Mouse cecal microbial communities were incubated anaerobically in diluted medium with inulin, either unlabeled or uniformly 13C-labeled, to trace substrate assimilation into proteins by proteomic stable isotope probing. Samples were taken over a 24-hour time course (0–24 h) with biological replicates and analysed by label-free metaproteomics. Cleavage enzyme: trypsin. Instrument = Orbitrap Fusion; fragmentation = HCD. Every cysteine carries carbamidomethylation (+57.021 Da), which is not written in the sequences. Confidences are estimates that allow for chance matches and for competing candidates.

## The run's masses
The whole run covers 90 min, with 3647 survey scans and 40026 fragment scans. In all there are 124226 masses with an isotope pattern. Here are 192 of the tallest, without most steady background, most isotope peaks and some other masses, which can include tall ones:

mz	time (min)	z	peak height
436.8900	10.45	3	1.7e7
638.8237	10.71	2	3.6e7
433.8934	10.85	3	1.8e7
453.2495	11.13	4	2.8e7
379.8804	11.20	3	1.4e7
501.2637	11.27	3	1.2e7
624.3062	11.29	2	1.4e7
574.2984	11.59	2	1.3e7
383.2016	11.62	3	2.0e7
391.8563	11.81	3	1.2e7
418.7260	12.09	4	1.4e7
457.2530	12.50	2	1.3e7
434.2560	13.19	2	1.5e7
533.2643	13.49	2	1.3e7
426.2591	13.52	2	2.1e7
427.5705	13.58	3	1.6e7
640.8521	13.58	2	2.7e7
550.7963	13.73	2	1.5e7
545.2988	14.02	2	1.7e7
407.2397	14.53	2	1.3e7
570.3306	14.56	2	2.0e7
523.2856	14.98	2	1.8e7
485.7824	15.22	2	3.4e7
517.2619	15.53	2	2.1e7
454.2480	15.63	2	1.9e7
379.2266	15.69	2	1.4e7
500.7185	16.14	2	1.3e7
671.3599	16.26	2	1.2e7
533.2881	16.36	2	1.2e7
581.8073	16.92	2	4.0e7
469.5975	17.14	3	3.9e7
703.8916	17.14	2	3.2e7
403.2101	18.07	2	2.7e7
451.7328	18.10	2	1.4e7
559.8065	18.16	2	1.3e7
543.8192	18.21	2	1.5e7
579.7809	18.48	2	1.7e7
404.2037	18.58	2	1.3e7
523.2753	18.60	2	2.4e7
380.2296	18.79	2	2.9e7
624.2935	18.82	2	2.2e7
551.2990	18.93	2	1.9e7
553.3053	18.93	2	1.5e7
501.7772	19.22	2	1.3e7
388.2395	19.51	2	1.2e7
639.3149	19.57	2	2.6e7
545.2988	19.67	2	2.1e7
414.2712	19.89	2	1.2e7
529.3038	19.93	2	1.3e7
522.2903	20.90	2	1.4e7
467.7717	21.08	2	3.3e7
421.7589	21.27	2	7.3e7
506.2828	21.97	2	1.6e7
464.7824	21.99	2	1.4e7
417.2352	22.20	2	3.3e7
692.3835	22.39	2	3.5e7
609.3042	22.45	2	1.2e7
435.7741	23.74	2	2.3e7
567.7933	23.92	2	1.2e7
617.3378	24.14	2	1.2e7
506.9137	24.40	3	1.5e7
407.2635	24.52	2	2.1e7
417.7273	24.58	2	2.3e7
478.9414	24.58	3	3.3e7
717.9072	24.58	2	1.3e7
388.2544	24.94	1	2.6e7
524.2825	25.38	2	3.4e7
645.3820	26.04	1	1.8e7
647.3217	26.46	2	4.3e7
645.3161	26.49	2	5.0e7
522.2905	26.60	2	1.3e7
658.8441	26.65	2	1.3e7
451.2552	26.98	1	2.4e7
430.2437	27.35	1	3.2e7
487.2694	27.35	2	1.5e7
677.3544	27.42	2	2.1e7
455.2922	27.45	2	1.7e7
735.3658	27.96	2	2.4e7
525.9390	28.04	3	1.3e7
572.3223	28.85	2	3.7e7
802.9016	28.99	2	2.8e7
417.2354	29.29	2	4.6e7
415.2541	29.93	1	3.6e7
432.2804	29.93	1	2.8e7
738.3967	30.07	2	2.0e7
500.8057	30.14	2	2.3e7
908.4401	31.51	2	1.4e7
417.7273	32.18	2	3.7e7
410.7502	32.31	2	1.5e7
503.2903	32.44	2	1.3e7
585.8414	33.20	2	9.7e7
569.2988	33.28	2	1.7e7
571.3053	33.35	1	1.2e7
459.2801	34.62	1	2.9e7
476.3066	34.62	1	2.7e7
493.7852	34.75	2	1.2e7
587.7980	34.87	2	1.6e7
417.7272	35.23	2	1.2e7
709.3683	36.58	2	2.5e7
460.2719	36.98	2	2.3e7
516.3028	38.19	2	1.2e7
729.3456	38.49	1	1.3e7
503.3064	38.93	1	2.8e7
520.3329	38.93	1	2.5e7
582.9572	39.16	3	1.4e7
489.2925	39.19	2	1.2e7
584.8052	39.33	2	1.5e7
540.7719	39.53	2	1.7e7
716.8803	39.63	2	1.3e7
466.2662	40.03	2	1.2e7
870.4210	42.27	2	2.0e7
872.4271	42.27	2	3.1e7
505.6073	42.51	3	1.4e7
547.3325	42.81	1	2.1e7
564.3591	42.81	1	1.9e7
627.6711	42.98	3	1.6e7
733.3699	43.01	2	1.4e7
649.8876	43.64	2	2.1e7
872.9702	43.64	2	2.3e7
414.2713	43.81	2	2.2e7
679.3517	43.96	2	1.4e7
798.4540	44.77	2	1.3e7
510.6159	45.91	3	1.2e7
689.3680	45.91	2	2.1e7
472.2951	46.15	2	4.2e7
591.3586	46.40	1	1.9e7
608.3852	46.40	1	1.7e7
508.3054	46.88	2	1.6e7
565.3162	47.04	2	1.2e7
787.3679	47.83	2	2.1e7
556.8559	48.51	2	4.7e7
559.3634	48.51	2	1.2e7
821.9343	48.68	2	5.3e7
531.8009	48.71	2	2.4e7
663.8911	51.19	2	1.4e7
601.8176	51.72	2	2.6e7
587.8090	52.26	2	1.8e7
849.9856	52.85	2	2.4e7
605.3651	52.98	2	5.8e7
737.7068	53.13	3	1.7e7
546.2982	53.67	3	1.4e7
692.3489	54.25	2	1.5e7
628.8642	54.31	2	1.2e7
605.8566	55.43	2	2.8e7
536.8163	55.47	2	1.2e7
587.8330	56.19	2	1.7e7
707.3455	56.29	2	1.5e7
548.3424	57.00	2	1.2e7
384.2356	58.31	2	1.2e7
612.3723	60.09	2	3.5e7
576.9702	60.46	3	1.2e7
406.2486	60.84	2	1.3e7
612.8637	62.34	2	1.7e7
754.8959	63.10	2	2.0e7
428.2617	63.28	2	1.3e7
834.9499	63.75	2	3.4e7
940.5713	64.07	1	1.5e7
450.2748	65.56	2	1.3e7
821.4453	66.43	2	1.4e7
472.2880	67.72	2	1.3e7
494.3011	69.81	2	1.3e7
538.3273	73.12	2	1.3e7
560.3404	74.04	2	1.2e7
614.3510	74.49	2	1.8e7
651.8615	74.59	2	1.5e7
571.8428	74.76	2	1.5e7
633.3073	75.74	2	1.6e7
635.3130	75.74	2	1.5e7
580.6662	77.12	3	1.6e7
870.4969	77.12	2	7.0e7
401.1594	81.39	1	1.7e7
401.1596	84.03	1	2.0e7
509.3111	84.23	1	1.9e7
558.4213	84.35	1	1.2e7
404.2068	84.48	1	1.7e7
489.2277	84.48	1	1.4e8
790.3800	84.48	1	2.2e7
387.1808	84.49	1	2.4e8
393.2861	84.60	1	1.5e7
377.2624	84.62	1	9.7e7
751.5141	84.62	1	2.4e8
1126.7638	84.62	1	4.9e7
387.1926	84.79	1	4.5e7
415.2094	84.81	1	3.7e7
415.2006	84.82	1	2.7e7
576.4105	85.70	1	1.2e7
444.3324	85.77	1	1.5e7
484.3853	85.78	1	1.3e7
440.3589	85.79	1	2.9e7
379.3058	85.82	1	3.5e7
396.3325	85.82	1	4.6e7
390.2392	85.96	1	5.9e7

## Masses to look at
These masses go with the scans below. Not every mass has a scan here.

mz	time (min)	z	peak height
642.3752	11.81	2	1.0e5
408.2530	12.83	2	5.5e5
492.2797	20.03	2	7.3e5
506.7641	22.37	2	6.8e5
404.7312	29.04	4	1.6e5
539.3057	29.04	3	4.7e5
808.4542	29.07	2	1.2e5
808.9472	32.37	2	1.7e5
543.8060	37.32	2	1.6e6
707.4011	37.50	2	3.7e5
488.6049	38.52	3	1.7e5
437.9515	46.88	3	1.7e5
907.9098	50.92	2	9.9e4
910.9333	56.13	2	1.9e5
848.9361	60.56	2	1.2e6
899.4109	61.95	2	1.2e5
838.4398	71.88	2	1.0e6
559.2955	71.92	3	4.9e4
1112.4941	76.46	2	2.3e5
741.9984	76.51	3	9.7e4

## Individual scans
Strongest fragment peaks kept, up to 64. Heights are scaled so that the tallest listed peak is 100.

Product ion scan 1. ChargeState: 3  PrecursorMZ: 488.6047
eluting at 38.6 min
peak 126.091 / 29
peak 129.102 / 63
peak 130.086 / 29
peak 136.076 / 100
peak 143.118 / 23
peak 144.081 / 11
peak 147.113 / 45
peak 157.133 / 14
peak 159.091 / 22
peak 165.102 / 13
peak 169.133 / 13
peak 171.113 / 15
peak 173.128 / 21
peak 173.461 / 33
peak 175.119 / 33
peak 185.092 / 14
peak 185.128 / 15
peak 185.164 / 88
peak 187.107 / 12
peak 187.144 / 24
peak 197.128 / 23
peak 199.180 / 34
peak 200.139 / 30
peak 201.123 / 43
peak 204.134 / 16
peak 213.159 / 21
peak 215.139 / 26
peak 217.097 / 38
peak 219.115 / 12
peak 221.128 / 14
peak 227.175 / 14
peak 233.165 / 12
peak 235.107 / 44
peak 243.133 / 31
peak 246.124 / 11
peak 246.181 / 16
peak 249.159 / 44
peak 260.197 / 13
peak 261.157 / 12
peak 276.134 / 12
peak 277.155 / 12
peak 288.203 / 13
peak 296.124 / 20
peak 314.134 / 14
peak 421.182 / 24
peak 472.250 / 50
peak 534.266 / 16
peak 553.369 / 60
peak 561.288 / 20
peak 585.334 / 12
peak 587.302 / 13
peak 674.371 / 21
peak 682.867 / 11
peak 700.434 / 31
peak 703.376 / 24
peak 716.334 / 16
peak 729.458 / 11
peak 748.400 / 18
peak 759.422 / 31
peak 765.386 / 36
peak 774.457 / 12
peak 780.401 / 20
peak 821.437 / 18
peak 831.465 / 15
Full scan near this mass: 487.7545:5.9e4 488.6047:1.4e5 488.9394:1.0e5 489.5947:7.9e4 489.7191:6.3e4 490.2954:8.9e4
Proposed sequence: VPADHIFVLPNNK
Probability correct: 0.90
Other candidates: -
Peaks accounted for:
mz,ion
129.102,y1-H2O
472.250,y4
147.113,y1
130.086,y1-NH3
197.128,b2
780.401,b7
831.465,y7
169.133,a2
261.157,y2
585.334,y5
682.867,y12 2+

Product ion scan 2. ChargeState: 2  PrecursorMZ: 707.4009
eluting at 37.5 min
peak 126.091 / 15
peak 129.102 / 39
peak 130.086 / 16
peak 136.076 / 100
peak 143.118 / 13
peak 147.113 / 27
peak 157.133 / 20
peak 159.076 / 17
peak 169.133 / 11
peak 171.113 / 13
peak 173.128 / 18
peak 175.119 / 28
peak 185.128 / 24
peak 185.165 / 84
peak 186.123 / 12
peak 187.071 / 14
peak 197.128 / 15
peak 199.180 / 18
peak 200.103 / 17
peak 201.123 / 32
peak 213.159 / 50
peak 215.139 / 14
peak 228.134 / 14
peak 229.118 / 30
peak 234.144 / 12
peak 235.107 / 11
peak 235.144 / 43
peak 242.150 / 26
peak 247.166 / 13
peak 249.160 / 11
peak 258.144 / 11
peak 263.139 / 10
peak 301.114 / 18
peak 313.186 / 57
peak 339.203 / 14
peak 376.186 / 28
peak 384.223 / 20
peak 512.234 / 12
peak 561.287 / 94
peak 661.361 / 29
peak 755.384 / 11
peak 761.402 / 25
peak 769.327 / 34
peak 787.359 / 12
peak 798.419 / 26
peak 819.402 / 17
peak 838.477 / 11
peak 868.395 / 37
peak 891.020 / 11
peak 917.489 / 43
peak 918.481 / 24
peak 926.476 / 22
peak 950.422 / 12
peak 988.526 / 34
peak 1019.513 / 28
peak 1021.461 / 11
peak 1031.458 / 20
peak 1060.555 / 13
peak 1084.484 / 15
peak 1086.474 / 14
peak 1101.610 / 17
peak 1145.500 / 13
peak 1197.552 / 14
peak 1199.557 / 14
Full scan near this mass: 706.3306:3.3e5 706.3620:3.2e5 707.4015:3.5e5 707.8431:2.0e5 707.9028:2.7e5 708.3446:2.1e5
Proposed sequence: IAQLAGVTVPESTK
Probability correct: 0.99
Other candidates: -
Peaks accounted for:
mz,ion
561.287,y5
313.186,b3
917.489,y9
129.102,y1-H2O
988.526,y10
147.113,y1
242.150,LAG internal
761.402,y7
185.128,b2
157.133,a2
384.223,AQLA internal
1101.610,y11
130.086,y1-NH3
228.134,AGV internal
258.144,GVT internal

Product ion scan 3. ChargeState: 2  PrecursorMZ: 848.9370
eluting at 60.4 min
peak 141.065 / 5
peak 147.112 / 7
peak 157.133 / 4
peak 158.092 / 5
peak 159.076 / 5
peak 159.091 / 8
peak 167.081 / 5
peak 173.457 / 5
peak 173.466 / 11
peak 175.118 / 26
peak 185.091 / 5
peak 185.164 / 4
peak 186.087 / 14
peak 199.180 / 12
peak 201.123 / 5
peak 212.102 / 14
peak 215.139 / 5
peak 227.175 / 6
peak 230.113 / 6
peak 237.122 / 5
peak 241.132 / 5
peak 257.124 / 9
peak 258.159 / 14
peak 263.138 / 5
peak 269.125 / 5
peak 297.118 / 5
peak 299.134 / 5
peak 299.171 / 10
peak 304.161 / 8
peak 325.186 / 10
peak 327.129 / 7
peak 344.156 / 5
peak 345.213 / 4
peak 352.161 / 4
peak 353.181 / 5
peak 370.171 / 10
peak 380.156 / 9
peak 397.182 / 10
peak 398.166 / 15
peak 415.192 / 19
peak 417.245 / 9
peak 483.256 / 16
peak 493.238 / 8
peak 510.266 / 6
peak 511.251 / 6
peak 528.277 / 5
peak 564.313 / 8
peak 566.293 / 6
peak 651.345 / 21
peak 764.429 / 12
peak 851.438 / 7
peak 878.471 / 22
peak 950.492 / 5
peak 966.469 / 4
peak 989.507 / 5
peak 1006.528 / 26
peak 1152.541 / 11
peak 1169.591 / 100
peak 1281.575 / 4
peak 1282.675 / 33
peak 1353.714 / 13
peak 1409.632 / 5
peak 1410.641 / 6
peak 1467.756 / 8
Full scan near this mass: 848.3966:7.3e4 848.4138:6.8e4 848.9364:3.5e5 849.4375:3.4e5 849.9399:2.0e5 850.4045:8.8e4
Proposed sequence: not identified

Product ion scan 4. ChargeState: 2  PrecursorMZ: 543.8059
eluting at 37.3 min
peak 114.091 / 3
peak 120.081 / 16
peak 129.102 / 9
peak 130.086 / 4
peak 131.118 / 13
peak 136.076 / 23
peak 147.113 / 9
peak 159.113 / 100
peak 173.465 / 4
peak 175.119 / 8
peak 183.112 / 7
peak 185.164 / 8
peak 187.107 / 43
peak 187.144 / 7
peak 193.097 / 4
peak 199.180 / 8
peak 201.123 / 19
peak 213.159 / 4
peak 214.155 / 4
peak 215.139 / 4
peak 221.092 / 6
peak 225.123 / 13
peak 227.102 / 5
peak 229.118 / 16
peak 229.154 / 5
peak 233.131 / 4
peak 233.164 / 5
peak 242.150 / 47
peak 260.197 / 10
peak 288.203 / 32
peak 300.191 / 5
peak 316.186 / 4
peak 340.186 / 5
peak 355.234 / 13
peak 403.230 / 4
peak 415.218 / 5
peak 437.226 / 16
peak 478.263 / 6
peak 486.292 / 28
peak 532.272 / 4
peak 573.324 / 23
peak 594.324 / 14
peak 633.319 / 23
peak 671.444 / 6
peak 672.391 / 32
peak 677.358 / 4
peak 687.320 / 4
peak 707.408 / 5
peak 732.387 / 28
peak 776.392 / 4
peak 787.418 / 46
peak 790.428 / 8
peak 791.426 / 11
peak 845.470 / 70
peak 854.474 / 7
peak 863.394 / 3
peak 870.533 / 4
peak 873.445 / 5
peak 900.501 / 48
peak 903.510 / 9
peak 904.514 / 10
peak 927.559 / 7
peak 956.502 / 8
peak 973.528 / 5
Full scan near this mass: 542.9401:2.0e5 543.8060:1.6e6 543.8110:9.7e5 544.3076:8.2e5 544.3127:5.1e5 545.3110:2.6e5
Proposed sequence: SVIDVSPELK
Probability correct: 0.99
Other candidates: -
Peaks accounted for:
mz,ion
159.113,a2
900.501,y8
787.418,y7
187.107,b2
672.391,y6
486.292,y4
573.324,y5
260.197,y2
147.113,y1
129.102,y1-H2O
300.191,b3
415.218,b4
340.186,PEL internal
130.086,y1-NH3

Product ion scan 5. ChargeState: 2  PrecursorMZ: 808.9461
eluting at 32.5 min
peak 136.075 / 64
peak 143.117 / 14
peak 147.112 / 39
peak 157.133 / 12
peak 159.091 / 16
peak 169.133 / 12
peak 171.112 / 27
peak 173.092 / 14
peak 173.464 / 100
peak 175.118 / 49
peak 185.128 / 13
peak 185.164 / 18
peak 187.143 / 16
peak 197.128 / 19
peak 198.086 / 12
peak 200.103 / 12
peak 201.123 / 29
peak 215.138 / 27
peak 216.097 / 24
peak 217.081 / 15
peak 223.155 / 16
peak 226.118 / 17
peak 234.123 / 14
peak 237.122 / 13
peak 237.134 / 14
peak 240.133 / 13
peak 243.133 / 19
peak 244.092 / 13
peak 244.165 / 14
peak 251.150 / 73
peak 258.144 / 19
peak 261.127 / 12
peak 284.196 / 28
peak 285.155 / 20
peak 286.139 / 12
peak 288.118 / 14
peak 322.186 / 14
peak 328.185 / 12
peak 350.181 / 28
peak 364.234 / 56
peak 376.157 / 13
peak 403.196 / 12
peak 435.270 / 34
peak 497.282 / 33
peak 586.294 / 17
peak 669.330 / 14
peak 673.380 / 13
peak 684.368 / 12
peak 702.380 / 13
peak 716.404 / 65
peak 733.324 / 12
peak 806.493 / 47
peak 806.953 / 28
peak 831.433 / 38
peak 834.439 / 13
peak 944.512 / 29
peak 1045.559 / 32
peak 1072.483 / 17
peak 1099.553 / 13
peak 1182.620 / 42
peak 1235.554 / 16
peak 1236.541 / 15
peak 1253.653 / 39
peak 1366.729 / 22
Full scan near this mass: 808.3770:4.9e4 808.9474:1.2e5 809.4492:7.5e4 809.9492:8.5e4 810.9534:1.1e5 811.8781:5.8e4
Proposed sequence: LHLAHTLN[Deamidated]GSGLAVGR
Probability correct: 0.99
Other candidates: -
Peaks accounted for:
mz,ion
251.150,b2
716.404,y8
364.234,b3
175.118,y1
1182.620,y12
1253.653,y13
831.433,y9
435.270,b4
944.512,y10
284.196,LAV internal
1366.729,y14
258.144,SGL internal
223.155,a2
322.186,HLA internal
673.380,b6
240.133,SGL-H2O internal
286.139,LN[Deamidated]G internal
684.368,b14-H2O 2+

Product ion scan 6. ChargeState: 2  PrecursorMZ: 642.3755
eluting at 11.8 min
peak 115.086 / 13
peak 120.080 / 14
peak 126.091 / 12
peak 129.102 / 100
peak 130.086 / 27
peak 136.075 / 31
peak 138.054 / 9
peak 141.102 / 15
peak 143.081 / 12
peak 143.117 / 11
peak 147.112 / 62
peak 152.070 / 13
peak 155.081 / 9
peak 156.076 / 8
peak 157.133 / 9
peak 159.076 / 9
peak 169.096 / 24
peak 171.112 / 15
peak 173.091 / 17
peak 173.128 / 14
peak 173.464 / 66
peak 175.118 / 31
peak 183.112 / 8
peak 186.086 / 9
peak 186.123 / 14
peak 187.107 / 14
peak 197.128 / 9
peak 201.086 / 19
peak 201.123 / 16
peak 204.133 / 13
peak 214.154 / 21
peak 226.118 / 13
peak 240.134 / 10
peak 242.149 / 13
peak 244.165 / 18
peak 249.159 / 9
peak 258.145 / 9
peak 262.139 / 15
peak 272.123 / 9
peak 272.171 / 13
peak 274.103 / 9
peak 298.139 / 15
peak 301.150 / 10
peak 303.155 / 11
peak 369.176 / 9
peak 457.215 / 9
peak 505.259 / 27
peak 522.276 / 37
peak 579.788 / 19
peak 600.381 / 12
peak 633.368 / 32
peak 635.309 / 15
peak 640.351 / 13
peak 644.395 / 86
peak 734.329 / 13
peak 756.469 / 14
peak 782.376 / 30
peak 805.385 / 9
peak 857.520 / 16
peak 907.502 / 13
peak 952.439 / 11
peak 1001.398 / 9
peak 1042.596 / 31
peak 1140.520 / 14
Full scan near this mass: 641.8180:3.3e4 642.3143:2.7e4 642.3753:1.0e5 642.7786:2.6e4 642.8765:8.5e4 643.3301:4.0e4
Proposed sequence: QIGQTGVTVRPK
Probability correct: 0.99
Other candidates: -
Peaks accounted for:
mz,ion
129.102,y1-H2O
147.112,y1
633.368,p-H2O 2+
1042.596,y10
130.086,y1-NH3
214.154,a2
244.165,y2
857.520,y8
756.469,y7
242.149,b2
600.381,y5
240.134,TGV-H2O internal
258.145,TGV internal

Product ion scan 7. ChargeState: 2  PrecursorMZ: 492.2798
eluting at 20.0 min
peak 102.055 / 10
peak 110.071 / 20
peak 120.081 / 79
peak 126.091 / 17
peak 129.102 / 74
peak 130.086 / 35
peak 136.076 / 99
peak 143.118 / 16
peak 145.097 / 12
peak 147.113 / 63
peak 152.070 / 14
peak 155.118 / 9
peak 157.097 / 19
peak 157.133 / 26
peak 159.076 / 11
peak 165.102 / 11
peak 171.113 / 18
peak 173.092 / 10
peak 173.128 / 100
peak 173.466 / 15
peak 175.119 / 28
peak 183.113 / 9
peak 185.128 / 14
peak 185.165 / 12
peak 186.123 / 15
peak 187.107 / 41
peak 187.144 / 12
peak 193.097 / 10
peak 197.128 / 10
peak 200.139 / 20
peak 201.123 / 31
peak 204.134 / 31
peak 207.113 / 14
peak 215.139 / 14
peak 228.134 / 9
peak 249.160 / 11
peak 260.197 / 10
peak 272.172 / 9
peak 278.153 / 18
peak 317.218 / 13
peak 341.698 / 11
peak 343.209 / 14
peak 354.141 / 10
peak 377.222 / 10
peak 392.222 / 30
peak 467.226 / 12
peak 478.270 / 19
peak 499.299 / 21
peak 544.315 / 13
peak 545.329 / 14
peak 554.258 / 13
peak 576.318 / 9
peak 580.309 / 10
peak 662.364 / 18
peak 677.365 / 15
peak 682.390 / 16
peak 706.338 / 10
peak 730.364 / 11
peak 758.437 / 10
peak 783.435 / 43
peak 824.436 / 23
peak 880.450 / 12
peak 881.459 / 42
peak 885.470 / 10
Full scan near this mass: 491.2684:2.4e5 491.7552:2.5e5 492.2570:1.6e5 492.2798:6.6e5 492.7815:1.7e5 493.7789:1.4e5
Proposed sequence: SITHDILGK
Probability correct: 0.99
Other candidates: -
Peaks accounted for:
mz,ion
173.128,a2
129.102,y1-H2O
147.113,y1
783.435,y7
187.107,y2-NH3
130.086,y1-NH3
201.123,b2
204.134,y2
392.222,y7 2+
110.071,H immonium
682.390,y6
186.123,y2-H2O
545.329,y5
317.218,y3
554.258,b5
467.226,ITHD internal
341.698,y6 2+
354.141,THD internal
183.113,b2-H2O

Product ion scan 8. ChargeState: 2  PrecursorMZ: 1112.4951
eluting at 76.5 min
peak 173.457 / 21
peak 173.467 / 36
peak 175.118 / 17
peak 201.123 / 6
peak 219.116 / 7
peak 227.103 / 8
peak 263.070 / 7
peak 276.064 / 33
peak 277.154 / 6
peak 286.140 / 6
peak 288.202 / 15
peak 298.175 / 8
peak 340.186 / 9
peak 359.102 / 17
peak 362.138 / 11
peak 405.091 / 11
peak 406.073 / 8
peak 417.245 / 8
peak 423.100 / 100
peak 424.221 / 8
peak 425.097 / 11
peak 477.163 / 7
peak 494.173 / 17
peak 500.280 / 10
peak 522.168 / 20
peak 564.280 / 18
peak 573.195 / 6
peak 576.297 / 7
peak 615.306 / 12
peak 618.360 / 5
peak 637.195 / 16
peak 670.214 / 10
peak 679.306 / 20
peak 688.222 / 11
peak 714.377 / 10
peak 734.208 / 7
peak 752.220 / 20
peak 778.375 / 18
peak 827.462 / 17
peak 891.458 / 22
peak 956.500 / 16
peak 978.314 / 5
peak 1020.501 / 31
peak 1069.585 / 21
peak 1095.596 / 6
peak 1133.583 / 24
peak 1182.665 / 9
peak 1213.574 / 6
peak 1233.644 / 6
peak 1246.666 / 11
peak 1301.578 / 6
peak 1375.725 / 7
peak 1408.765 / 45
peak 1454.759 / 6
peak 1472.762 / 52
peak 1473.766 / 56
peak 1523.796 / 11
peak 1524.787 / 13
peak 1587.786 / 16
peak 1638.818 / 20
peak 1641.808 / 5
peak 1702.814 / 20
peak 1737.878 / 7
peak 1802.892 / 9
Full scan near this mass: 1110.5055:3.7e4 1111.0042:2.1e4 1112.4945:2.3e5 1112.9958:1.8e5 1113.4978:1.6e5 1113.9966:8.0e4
Proposed sequence: CDM[Oxidation]VDDPELLELVDM[Oxidation]EIR
Probability correct: 0.99
Other candidates: -
Peaks accounted for:
mz,ion
423.100,b3
1473.766,y12 M+1
1472.762,y12
1408.765,y12-CH4SO
276.064,b2
1020.501,y8
1133.583,y9
891.458,y7
1069.585,y9-CH4SO
522.168,b4
752.220,b6
679.306,y5
1638.818,y14-CH4SO
1702.814,y14
778.375,y6
564.280,y4
494.173,a4
359.102,b3-CH4SO
175.118,y1
827.462,y7-CH4SO
956.500,y8-CH4SO
637.195,b5
1587.786,y13
288.202,y2
1524.787,y13-CH4SO M+1
615.306,y5-CH4SO
1246.666,y10
1523.796,y13-CH4SO
688.222,b6-CH4SO
362.138,DM[Oxidation]V internal
405.091,b3-H2O
714.377,y6-CH4SO
500.280,y4-CH4SO
340.186,PEL internal
1182.665,y10-CH4SO
417.245,y3
227.103,PE internal
477.163,DM[Oxidation]VD internal
263.070,DM[Oxidation] internal
734.208,b6-H2O
1737.878,y15-CH4SO
1454.759,y12-H2O
573.195,b5-CH4SO
978.314,b8

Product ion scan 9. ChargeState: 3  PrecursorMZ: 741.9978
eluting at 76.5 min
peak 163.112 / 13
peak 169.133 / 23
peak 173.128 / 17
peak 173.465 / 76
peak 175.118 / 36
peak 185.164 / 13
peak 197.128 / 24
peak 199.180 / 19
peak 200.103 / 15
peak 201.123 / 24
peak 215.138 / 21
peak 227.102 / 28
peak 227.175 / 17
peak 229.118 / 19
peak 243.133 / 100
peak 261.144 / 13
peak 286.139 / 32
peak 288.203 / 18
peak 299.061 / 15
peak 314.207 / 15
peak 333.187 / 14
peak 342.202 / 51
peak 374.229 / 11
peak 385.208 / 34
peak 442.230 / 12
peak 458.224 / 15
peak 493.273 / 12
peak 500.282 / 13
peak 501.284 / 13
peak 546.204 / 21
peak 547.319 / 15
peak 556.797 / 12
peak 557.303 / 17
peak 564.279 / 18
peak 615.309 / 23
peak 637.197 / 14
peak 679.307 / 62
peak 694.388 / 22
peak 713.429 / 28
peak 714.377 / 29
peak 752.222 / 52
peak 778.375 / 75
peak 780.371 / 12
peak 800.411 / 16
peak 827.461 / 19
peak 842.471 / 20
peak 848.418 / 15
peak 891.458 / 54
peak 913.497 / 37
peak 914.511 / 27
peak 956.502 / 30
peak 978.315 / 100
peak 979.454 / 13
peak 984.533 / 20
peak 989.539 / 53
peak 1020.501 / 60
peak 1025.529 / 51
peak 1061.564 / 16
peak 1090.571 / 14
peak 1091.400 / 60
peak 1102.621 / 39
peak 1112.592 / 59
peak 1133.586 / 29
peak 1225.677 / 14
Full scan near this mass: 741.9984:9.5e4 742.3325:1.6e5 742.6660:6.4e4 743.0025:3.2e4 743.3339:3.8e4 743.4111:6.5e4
The same neutral mass as scan 8, at another charge and at about the same time. The peaks in common include that scan's y1, y2, y4, y5, y6, y7, y8 and y9.
Proposed sequence: CDM[Oxidation]VDDPELLELVDM[Oxidation]EIR
Probability correct: 0.99
Other candidates: -
Peaks accounted for:
mz,ion
978.315,b8
778.375,y6
679.307,y5
1020.501,y8
1091.400,b9
891.458,y7
752.222,b6
342.202,ELV internal
175.118,y1
956.502,y8-CH4SO
714.377,y6-CH4SO
1133.586,y9
615.309,y5-CH4SO
827.461,y7-CH4SO
564.279,y4
288.203,y2
637.197,b5
500.282,y4-CH4SO

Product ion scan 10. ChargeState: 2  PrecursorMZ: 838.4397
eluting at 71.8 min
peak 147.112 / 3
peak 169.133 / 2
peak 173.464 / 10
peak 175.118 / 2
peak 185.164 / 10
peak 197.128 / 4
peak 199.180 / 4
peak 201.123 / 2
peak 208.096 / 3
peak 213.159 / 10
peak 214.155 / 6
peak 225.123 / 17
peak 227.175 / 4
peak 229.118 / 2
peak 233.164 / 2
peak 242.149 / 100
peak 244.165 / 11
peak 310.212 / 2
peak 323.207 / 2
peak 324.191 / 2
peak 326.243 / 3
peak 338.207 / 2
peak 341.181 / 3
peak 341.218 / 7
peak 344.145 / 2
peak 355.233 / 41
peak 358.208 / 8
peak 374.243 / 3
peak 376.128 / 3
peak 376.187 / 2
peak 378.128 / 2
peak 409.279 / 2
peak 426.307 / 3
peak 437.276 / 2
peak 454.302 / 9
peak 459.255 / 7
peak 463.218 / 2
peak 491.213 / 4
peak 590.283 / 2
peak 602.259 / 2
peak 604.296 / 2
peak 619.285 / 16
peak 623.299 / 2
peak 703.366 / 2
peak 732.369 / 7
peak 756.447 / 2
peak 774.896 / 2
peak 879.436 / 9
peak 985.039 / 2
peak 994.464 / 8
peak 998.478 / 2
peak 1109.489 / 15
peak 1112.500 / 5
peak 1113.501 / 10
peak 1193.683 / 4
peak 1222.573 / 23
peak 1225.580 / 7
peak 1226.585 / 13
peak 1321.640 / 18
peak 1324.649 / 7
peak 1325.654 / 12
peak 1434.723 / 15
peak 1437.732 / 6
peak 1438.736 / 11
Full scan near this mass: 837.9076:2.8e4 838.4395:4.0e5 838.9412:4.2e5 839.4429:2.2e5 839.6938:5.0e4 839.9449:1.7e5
Proposed sequence: IQIVLDDFICTNPK
Probability correct: 0.99
Other candidates: -
Peaks accounted for:
mz,ion
242.149,b2
355.233,b3
1222.573,y10
1321.640,y11
225.123,b2-NH3
619.285,y5
1109.489,y9
1434.723,y12
244.165,y2
185.164,IV-CO internal
213.159,IV internal
879.436,y7
454.302,b4
994.464,y8
358.208,y3
459.255,y4
341.218,QIV internal
732.369,y6
214.155,a2
491.213,LDDF internal
147.112,y1
341.181,y3-NH3
426.307,a4
326.243,IVL internal
376.128,CTN internal
378.128,DDF internal
344.145,LDD internal
602.259,y5-NH3
201.123,LD-CO internal
376.187,DFI internal
338.207,b3-NH3
229.118,LD internal
437.276,b4-NH3

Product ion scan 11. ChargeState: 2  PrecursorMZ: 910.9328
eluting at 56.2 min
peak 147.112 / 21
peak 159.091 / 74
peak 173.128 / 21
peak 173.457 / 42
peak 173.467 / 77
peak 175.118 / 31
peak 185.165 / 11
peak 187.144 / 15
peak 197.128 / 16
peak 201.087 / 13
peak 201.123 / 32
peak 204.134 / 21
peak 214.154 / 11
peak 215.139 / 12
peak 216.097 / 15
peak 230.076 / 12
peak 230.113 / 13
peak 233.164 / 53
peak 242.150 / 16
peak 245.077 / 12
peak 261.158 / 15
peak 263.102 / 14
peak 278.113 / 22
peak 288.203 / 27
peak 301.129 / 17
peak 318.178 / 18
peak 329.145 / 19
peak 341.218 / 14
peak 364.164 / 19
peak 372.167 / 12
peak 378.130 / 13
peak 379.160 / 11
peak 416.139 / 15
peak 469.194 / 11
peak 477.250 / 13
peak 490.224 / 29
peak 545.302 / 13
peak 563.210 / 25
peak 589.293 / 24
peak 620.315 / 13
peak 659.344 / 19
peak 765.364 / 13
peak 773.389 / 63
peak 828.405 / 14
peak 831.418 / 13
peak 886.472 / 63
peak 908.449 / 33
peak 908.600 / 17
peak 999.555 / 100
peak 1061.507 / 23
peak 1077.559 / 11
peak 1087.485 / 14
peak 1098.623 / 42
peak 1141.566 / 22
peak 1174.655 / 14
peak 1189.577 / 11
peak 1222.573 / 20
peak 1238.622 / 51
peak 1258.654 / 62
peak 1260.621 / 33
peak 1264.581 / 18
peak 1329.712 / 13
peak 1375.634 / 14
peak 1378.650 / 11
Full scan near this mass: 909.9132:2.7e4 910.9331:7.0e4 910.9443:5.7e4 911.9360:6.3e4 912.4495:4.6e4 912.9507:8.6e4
Proposed sequence: FDDNACVLLNNAGELR
Probability correct: 0.50
Other candidates: FDDNACVLLNNAGEIR (0.50)
Peaks accounted for (best match):
mz,ion
999.555,y9
773.389,y7
886.472,y8
1258.654,y11
1098.623,y10
175.118,y1
288.203,y2
563.210,b5
659.344,y6
416.139,DDNA internal
263.102,b2
341.218,LLN internal
378.130,b3
545.302,y5
Probably mixed in: FIWNAQTEEIVGDGNK, charge 2, m/z 910.94; its peaks: y1 147.112, b2 261.158, y3 318.178, y5 490.224, y6 589.293, y8 831.418, y10 1061.507

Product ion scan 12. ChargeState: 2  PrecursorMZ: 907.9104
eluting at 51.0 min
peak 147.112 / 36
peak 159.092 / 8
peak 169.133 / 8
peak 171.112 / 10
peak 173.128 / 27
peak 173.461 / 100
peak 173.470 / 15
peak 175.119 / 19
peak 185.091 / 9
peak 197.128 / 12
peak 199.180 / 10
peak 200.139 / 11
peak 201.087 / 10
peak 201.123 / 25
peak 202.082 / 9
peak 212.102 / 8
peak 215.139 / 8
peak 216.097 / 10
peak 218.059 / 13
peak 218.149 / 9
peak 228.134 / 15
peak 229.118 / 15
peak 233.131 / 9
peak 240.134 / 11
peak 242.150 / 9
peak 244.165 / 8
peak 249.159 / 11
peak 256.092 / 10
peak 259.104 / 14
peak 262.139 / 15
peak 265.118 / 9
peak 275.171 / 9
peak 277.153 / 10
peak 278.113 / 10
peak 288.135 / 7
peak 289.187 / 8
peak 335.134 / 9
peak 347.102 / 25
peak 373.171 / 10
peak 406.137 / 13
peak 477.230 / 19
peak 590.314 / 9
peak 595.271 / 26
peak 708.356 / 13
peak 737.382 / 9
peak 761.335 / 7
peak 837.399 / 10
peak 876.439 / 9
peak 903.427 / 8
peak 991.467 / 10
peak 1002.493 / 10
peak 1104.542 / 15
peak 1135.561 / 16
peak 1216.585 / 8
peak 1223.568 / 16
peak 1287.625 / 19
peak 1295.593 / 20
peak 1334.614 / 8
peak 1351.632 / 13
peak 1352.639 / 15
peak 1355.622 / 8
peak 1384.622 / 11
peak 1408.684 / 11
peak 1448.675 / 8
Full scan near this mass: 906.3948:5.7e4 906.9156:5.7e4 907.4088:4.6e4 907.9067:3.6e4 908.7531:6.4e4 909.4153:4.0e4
Proposed sequence: SNGM[Oxidation]ICGLQEIGFEDK selected as M+1
Probability correct: 0.99
Other candidates: -
Peaks accounted for:
mz,ion
147.112,y1
595.271,y5
1295.593,y11
1135.561,y10
262.139,y2
259.104,b3
708.356,y6
406.137,b4
1408.684,y12
837.399,y7
373.171,y3-H2O
202.082,b2

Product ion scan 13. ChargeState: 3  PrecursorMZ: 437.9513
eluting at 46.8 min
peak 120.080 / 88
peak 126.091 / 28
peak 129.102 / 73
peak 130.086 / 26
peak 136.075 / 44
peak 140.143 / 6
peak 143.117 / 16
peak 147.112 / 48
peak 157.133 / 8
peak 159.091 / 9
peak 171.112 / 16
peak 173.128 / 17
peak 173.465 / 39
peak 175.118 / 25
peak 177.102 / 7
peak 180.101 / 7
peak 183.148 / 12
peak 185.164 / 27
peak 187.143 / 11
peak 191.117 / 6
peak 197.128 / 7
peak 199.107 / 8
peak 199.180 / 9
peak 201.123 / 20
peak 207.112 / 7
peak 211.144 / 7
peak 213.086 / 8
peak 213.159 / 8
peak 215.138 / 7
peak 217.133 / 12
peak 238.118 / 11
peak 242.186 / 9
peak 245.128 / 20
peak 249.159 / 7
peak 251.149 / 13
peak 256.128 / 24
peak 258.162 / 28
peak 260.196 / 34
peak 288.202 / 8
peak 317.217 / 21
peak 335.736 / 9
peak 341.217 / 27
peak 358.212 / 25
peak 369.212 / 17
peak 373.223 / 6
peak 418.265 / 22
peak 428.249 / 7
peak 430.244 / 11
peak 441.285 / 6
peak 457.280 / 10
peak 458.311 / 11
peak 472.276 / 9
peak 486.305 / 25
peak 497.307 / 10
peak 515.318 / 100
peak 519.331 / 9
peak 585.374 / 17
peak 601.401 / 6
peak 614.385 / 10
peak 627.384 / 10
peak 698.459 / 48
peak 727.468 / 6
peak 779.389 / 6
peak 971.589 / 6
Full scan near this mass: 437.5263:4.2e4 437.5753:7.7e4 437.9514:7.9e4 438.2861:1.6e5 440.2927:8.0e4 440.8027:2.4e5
Proposed sequence: VLKPFLVPTGIK
Probability correct: 0.99
Other candidates: -
Peaks accounted for:
mz,ion
515.318,y5
120.080,F immonium
129.102,y1-H2O
147.112,y1
698.459,b6
260.196,y2
258.162,y5 2+
341.217,b6-NH3 2+
185.164,a2
130.086,y1-NH3
358.212,PFL internal
486.305,LKPF internal
256.128,PTG internal
418.265,y4
317.217,y3
245.128,PF internal
201.123,y4-NH3 2+
369.212,PTGI internal
585.374,b5
143.117,GI-CO internal
171.112,GI internal
217.133,PF-CO internal
238.118,PTG-H2O internal
497.307,y5-H2O
457.280,PFLV internal
614.385,y6
242.186,y2-H2O
199.107,PT internal
213.159,b2
249.159,y5-H2O 2+
197.128,VP internal
211.144,b4-NH3 2+
971.589,y9
727.468,y7
373.223,KPF internal

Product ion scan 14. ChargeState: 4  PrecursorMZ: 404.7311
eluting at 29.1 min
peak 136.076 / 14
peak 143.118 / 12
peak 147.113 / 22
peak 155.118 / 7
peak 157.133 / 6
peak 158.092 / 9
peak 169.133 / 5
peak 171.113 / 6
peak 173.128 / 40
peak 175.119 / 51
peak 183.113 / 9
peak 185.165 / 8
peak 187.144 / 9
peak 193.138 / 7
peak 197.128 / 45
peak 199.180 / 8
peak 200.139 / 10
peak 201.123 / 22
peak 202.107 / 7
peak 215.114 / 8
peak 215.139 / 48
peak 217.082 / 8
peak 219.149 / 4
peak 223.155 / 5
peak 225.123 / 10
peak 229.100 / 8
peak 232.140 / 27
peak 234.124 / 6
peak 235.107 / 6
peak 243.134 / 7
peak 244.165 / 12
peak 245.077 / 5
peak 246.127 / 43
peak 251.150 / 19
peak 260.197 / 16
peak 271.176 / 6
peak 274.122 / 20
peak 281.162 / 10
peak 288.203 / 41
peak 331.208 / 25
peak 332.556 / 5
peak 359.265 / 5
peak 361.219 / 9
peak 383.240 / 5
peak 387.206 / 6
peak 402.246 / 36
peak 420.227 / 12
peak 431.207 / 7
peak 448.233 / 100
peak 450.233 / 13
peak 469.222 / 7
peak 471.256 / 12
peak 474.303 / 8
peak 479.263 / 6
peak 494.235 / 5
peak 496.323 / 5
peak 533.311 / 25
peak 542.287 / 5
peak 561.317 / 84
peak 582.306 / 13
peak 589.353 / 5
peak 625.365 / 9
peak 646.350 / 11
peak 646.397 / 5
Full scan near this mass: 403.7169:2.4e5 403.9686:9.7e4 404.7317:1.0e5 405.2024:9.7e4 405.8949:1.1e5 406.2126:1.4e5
Proposed sequence: LHLAHTLNGSGLAVGR
Probability correct: 0.90
Other candidates: -
Peaks accounted for:
mz,ion
175.119,y1
402.246,y4
232.140,y2
331.208,y3
251.150,b2
158.092,y1-NH3
215.114,y2-NH3
479.263,b9 2+
223.155,a2
542.287,b11-H2O 2+

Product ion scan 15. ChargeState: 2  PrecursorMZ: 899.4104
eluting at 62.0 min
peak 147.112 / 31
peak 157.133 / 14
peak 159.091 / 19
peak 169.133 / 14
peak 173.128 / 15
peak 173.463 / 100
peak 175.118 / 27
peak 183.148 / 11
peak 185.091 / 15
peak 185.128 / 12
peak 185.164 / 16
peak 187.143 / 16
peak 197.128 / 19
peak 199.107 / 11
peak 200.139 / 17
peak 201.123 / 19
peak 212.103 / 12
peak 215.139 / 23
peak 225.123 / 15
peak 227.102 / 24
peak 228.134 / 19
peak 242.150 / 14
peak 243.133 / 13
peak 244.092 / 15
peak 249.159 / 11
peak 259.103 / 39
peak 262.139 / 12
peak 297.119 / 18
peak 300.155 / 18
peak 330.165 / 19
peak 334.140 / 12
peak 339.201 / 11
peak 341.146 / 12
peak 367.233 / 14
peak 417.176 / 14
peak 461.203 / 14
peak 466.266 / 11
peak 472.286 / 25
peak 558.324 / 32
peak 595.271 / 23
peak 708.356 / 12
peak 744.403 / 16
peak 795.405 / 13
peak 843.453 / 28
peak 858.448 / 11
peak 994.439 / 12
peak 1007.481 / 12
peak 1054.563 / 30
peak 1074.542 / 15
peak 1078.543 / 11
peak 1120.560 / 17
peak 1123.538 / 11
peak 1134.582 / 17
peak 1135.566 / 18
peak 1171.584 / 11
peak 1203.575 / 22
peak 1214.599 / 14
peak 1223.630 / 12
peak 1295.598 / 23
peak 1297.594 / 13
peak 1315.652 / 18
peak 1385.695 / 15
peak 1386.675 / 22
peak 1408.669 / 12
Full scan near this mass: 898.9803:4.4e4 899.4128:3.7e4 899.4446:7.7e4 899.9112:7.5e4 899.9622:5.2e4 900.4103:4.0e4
Proposed sequence: SNGMICGLQEIGFEDK
Probability correct: 0.99
Other candidates: -
Peaks accounted for:
mz,ion
259.103,b3
147.112,y1
595.271,y5
1295.598,y11
1135.566,y10
708.356,y6
262.139,y2
1408.669,y12
1078.543,y9

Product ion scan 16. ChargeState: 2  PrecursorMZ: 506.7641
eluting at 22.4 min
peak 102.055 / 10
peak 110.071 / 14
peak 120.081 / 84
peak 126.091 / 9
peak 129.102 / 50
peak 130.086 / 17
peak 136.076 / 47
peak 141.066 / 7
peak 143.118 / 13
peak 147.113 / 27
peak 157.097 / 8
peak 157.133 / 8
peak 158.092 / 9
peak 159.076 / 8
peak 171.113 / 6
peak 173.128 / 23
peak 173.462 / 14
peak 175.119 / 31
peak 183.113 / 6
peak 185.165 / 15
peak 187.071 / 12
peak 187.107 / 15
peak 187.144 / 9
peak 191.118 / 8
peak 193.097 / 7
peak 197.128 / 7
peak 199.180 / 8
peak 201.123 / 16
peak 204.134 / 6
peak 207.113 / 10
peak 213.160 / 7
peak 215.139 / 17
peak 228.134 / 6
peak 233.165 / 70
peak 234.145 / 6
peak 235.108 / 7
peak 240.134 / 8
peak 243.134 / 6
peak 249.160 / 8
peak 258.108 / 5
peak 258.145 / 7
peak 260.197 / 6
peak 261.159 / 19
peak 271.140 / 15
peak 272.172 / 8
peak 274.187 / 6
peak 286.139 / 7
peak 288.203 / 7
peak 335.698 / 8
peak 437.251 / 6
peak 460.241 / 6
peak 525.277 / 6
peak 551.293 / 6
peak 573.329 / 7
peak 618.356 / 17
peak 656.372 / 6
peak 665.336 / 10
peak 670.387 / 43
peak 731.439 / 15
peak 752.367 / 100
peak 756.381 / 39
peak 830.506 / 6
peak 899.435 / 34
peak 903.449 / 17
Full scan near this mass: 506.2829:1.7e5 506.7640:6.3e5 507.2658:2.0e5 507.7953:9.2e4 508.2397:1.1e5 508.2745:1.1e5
Proposed sequence: IFSNNYVR
Probability correct: 0.99
Other candidates: -
Peaks accounted for:
mz,ion
752.367,y6
120.081,F immonium
233.165,a2
136.076,Y immonium
899.435,y7
175.119,y1
261.159,b2
665.336,y5
207.113,FS-CO internal
158.092,y1-NH3
235.108,FS internal
551.293,y4
274.187,y2
437.251,y3

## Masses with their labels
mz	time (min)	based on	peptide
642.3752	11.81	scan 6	QIGQTGVTVRPK
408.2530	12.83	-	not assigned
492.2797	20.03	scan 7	SITHDILGK
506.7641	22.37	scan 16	IFSNNYVR
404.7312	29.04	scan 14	LHLAHTLNGSGLAVGR
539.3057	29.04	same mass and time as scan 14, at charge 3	LHLAHTLNGSGLAVGR
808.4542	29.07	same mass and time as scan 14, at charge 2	LHLAHTLNGSGLAVGR
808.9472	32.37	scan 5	LHLAHTLN[Deamidated]GSGLAVGR
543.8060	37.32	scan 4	SVIDVSPELK
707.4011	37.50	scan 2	IAQLAGVTVPESTK
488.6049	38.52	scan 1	VPADHIFVLPNNK
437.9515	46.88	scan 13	VLKPFLVPTGIK
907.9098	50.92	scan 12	SNGM[Oxidation]ICGLQEIGFEDK selected as M+1
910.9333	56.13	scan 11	FDDNACVLLNNAGELR (I or L uncertain)
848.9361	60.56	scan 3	not assigned
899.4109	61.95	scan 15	SNGMICGLQEIGFEDK
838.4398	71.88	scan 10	IQIVLDDFICTNPK
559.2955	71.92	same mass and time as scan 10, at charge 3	IQIVLDDFICTNPK
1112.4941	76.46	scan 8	CDM[Oxidation]VDDPELLELVDM[Oxidation]EIR
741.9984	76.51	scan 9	CDM[Oxidation]VDDPELLELVDM[Oxidation]EIR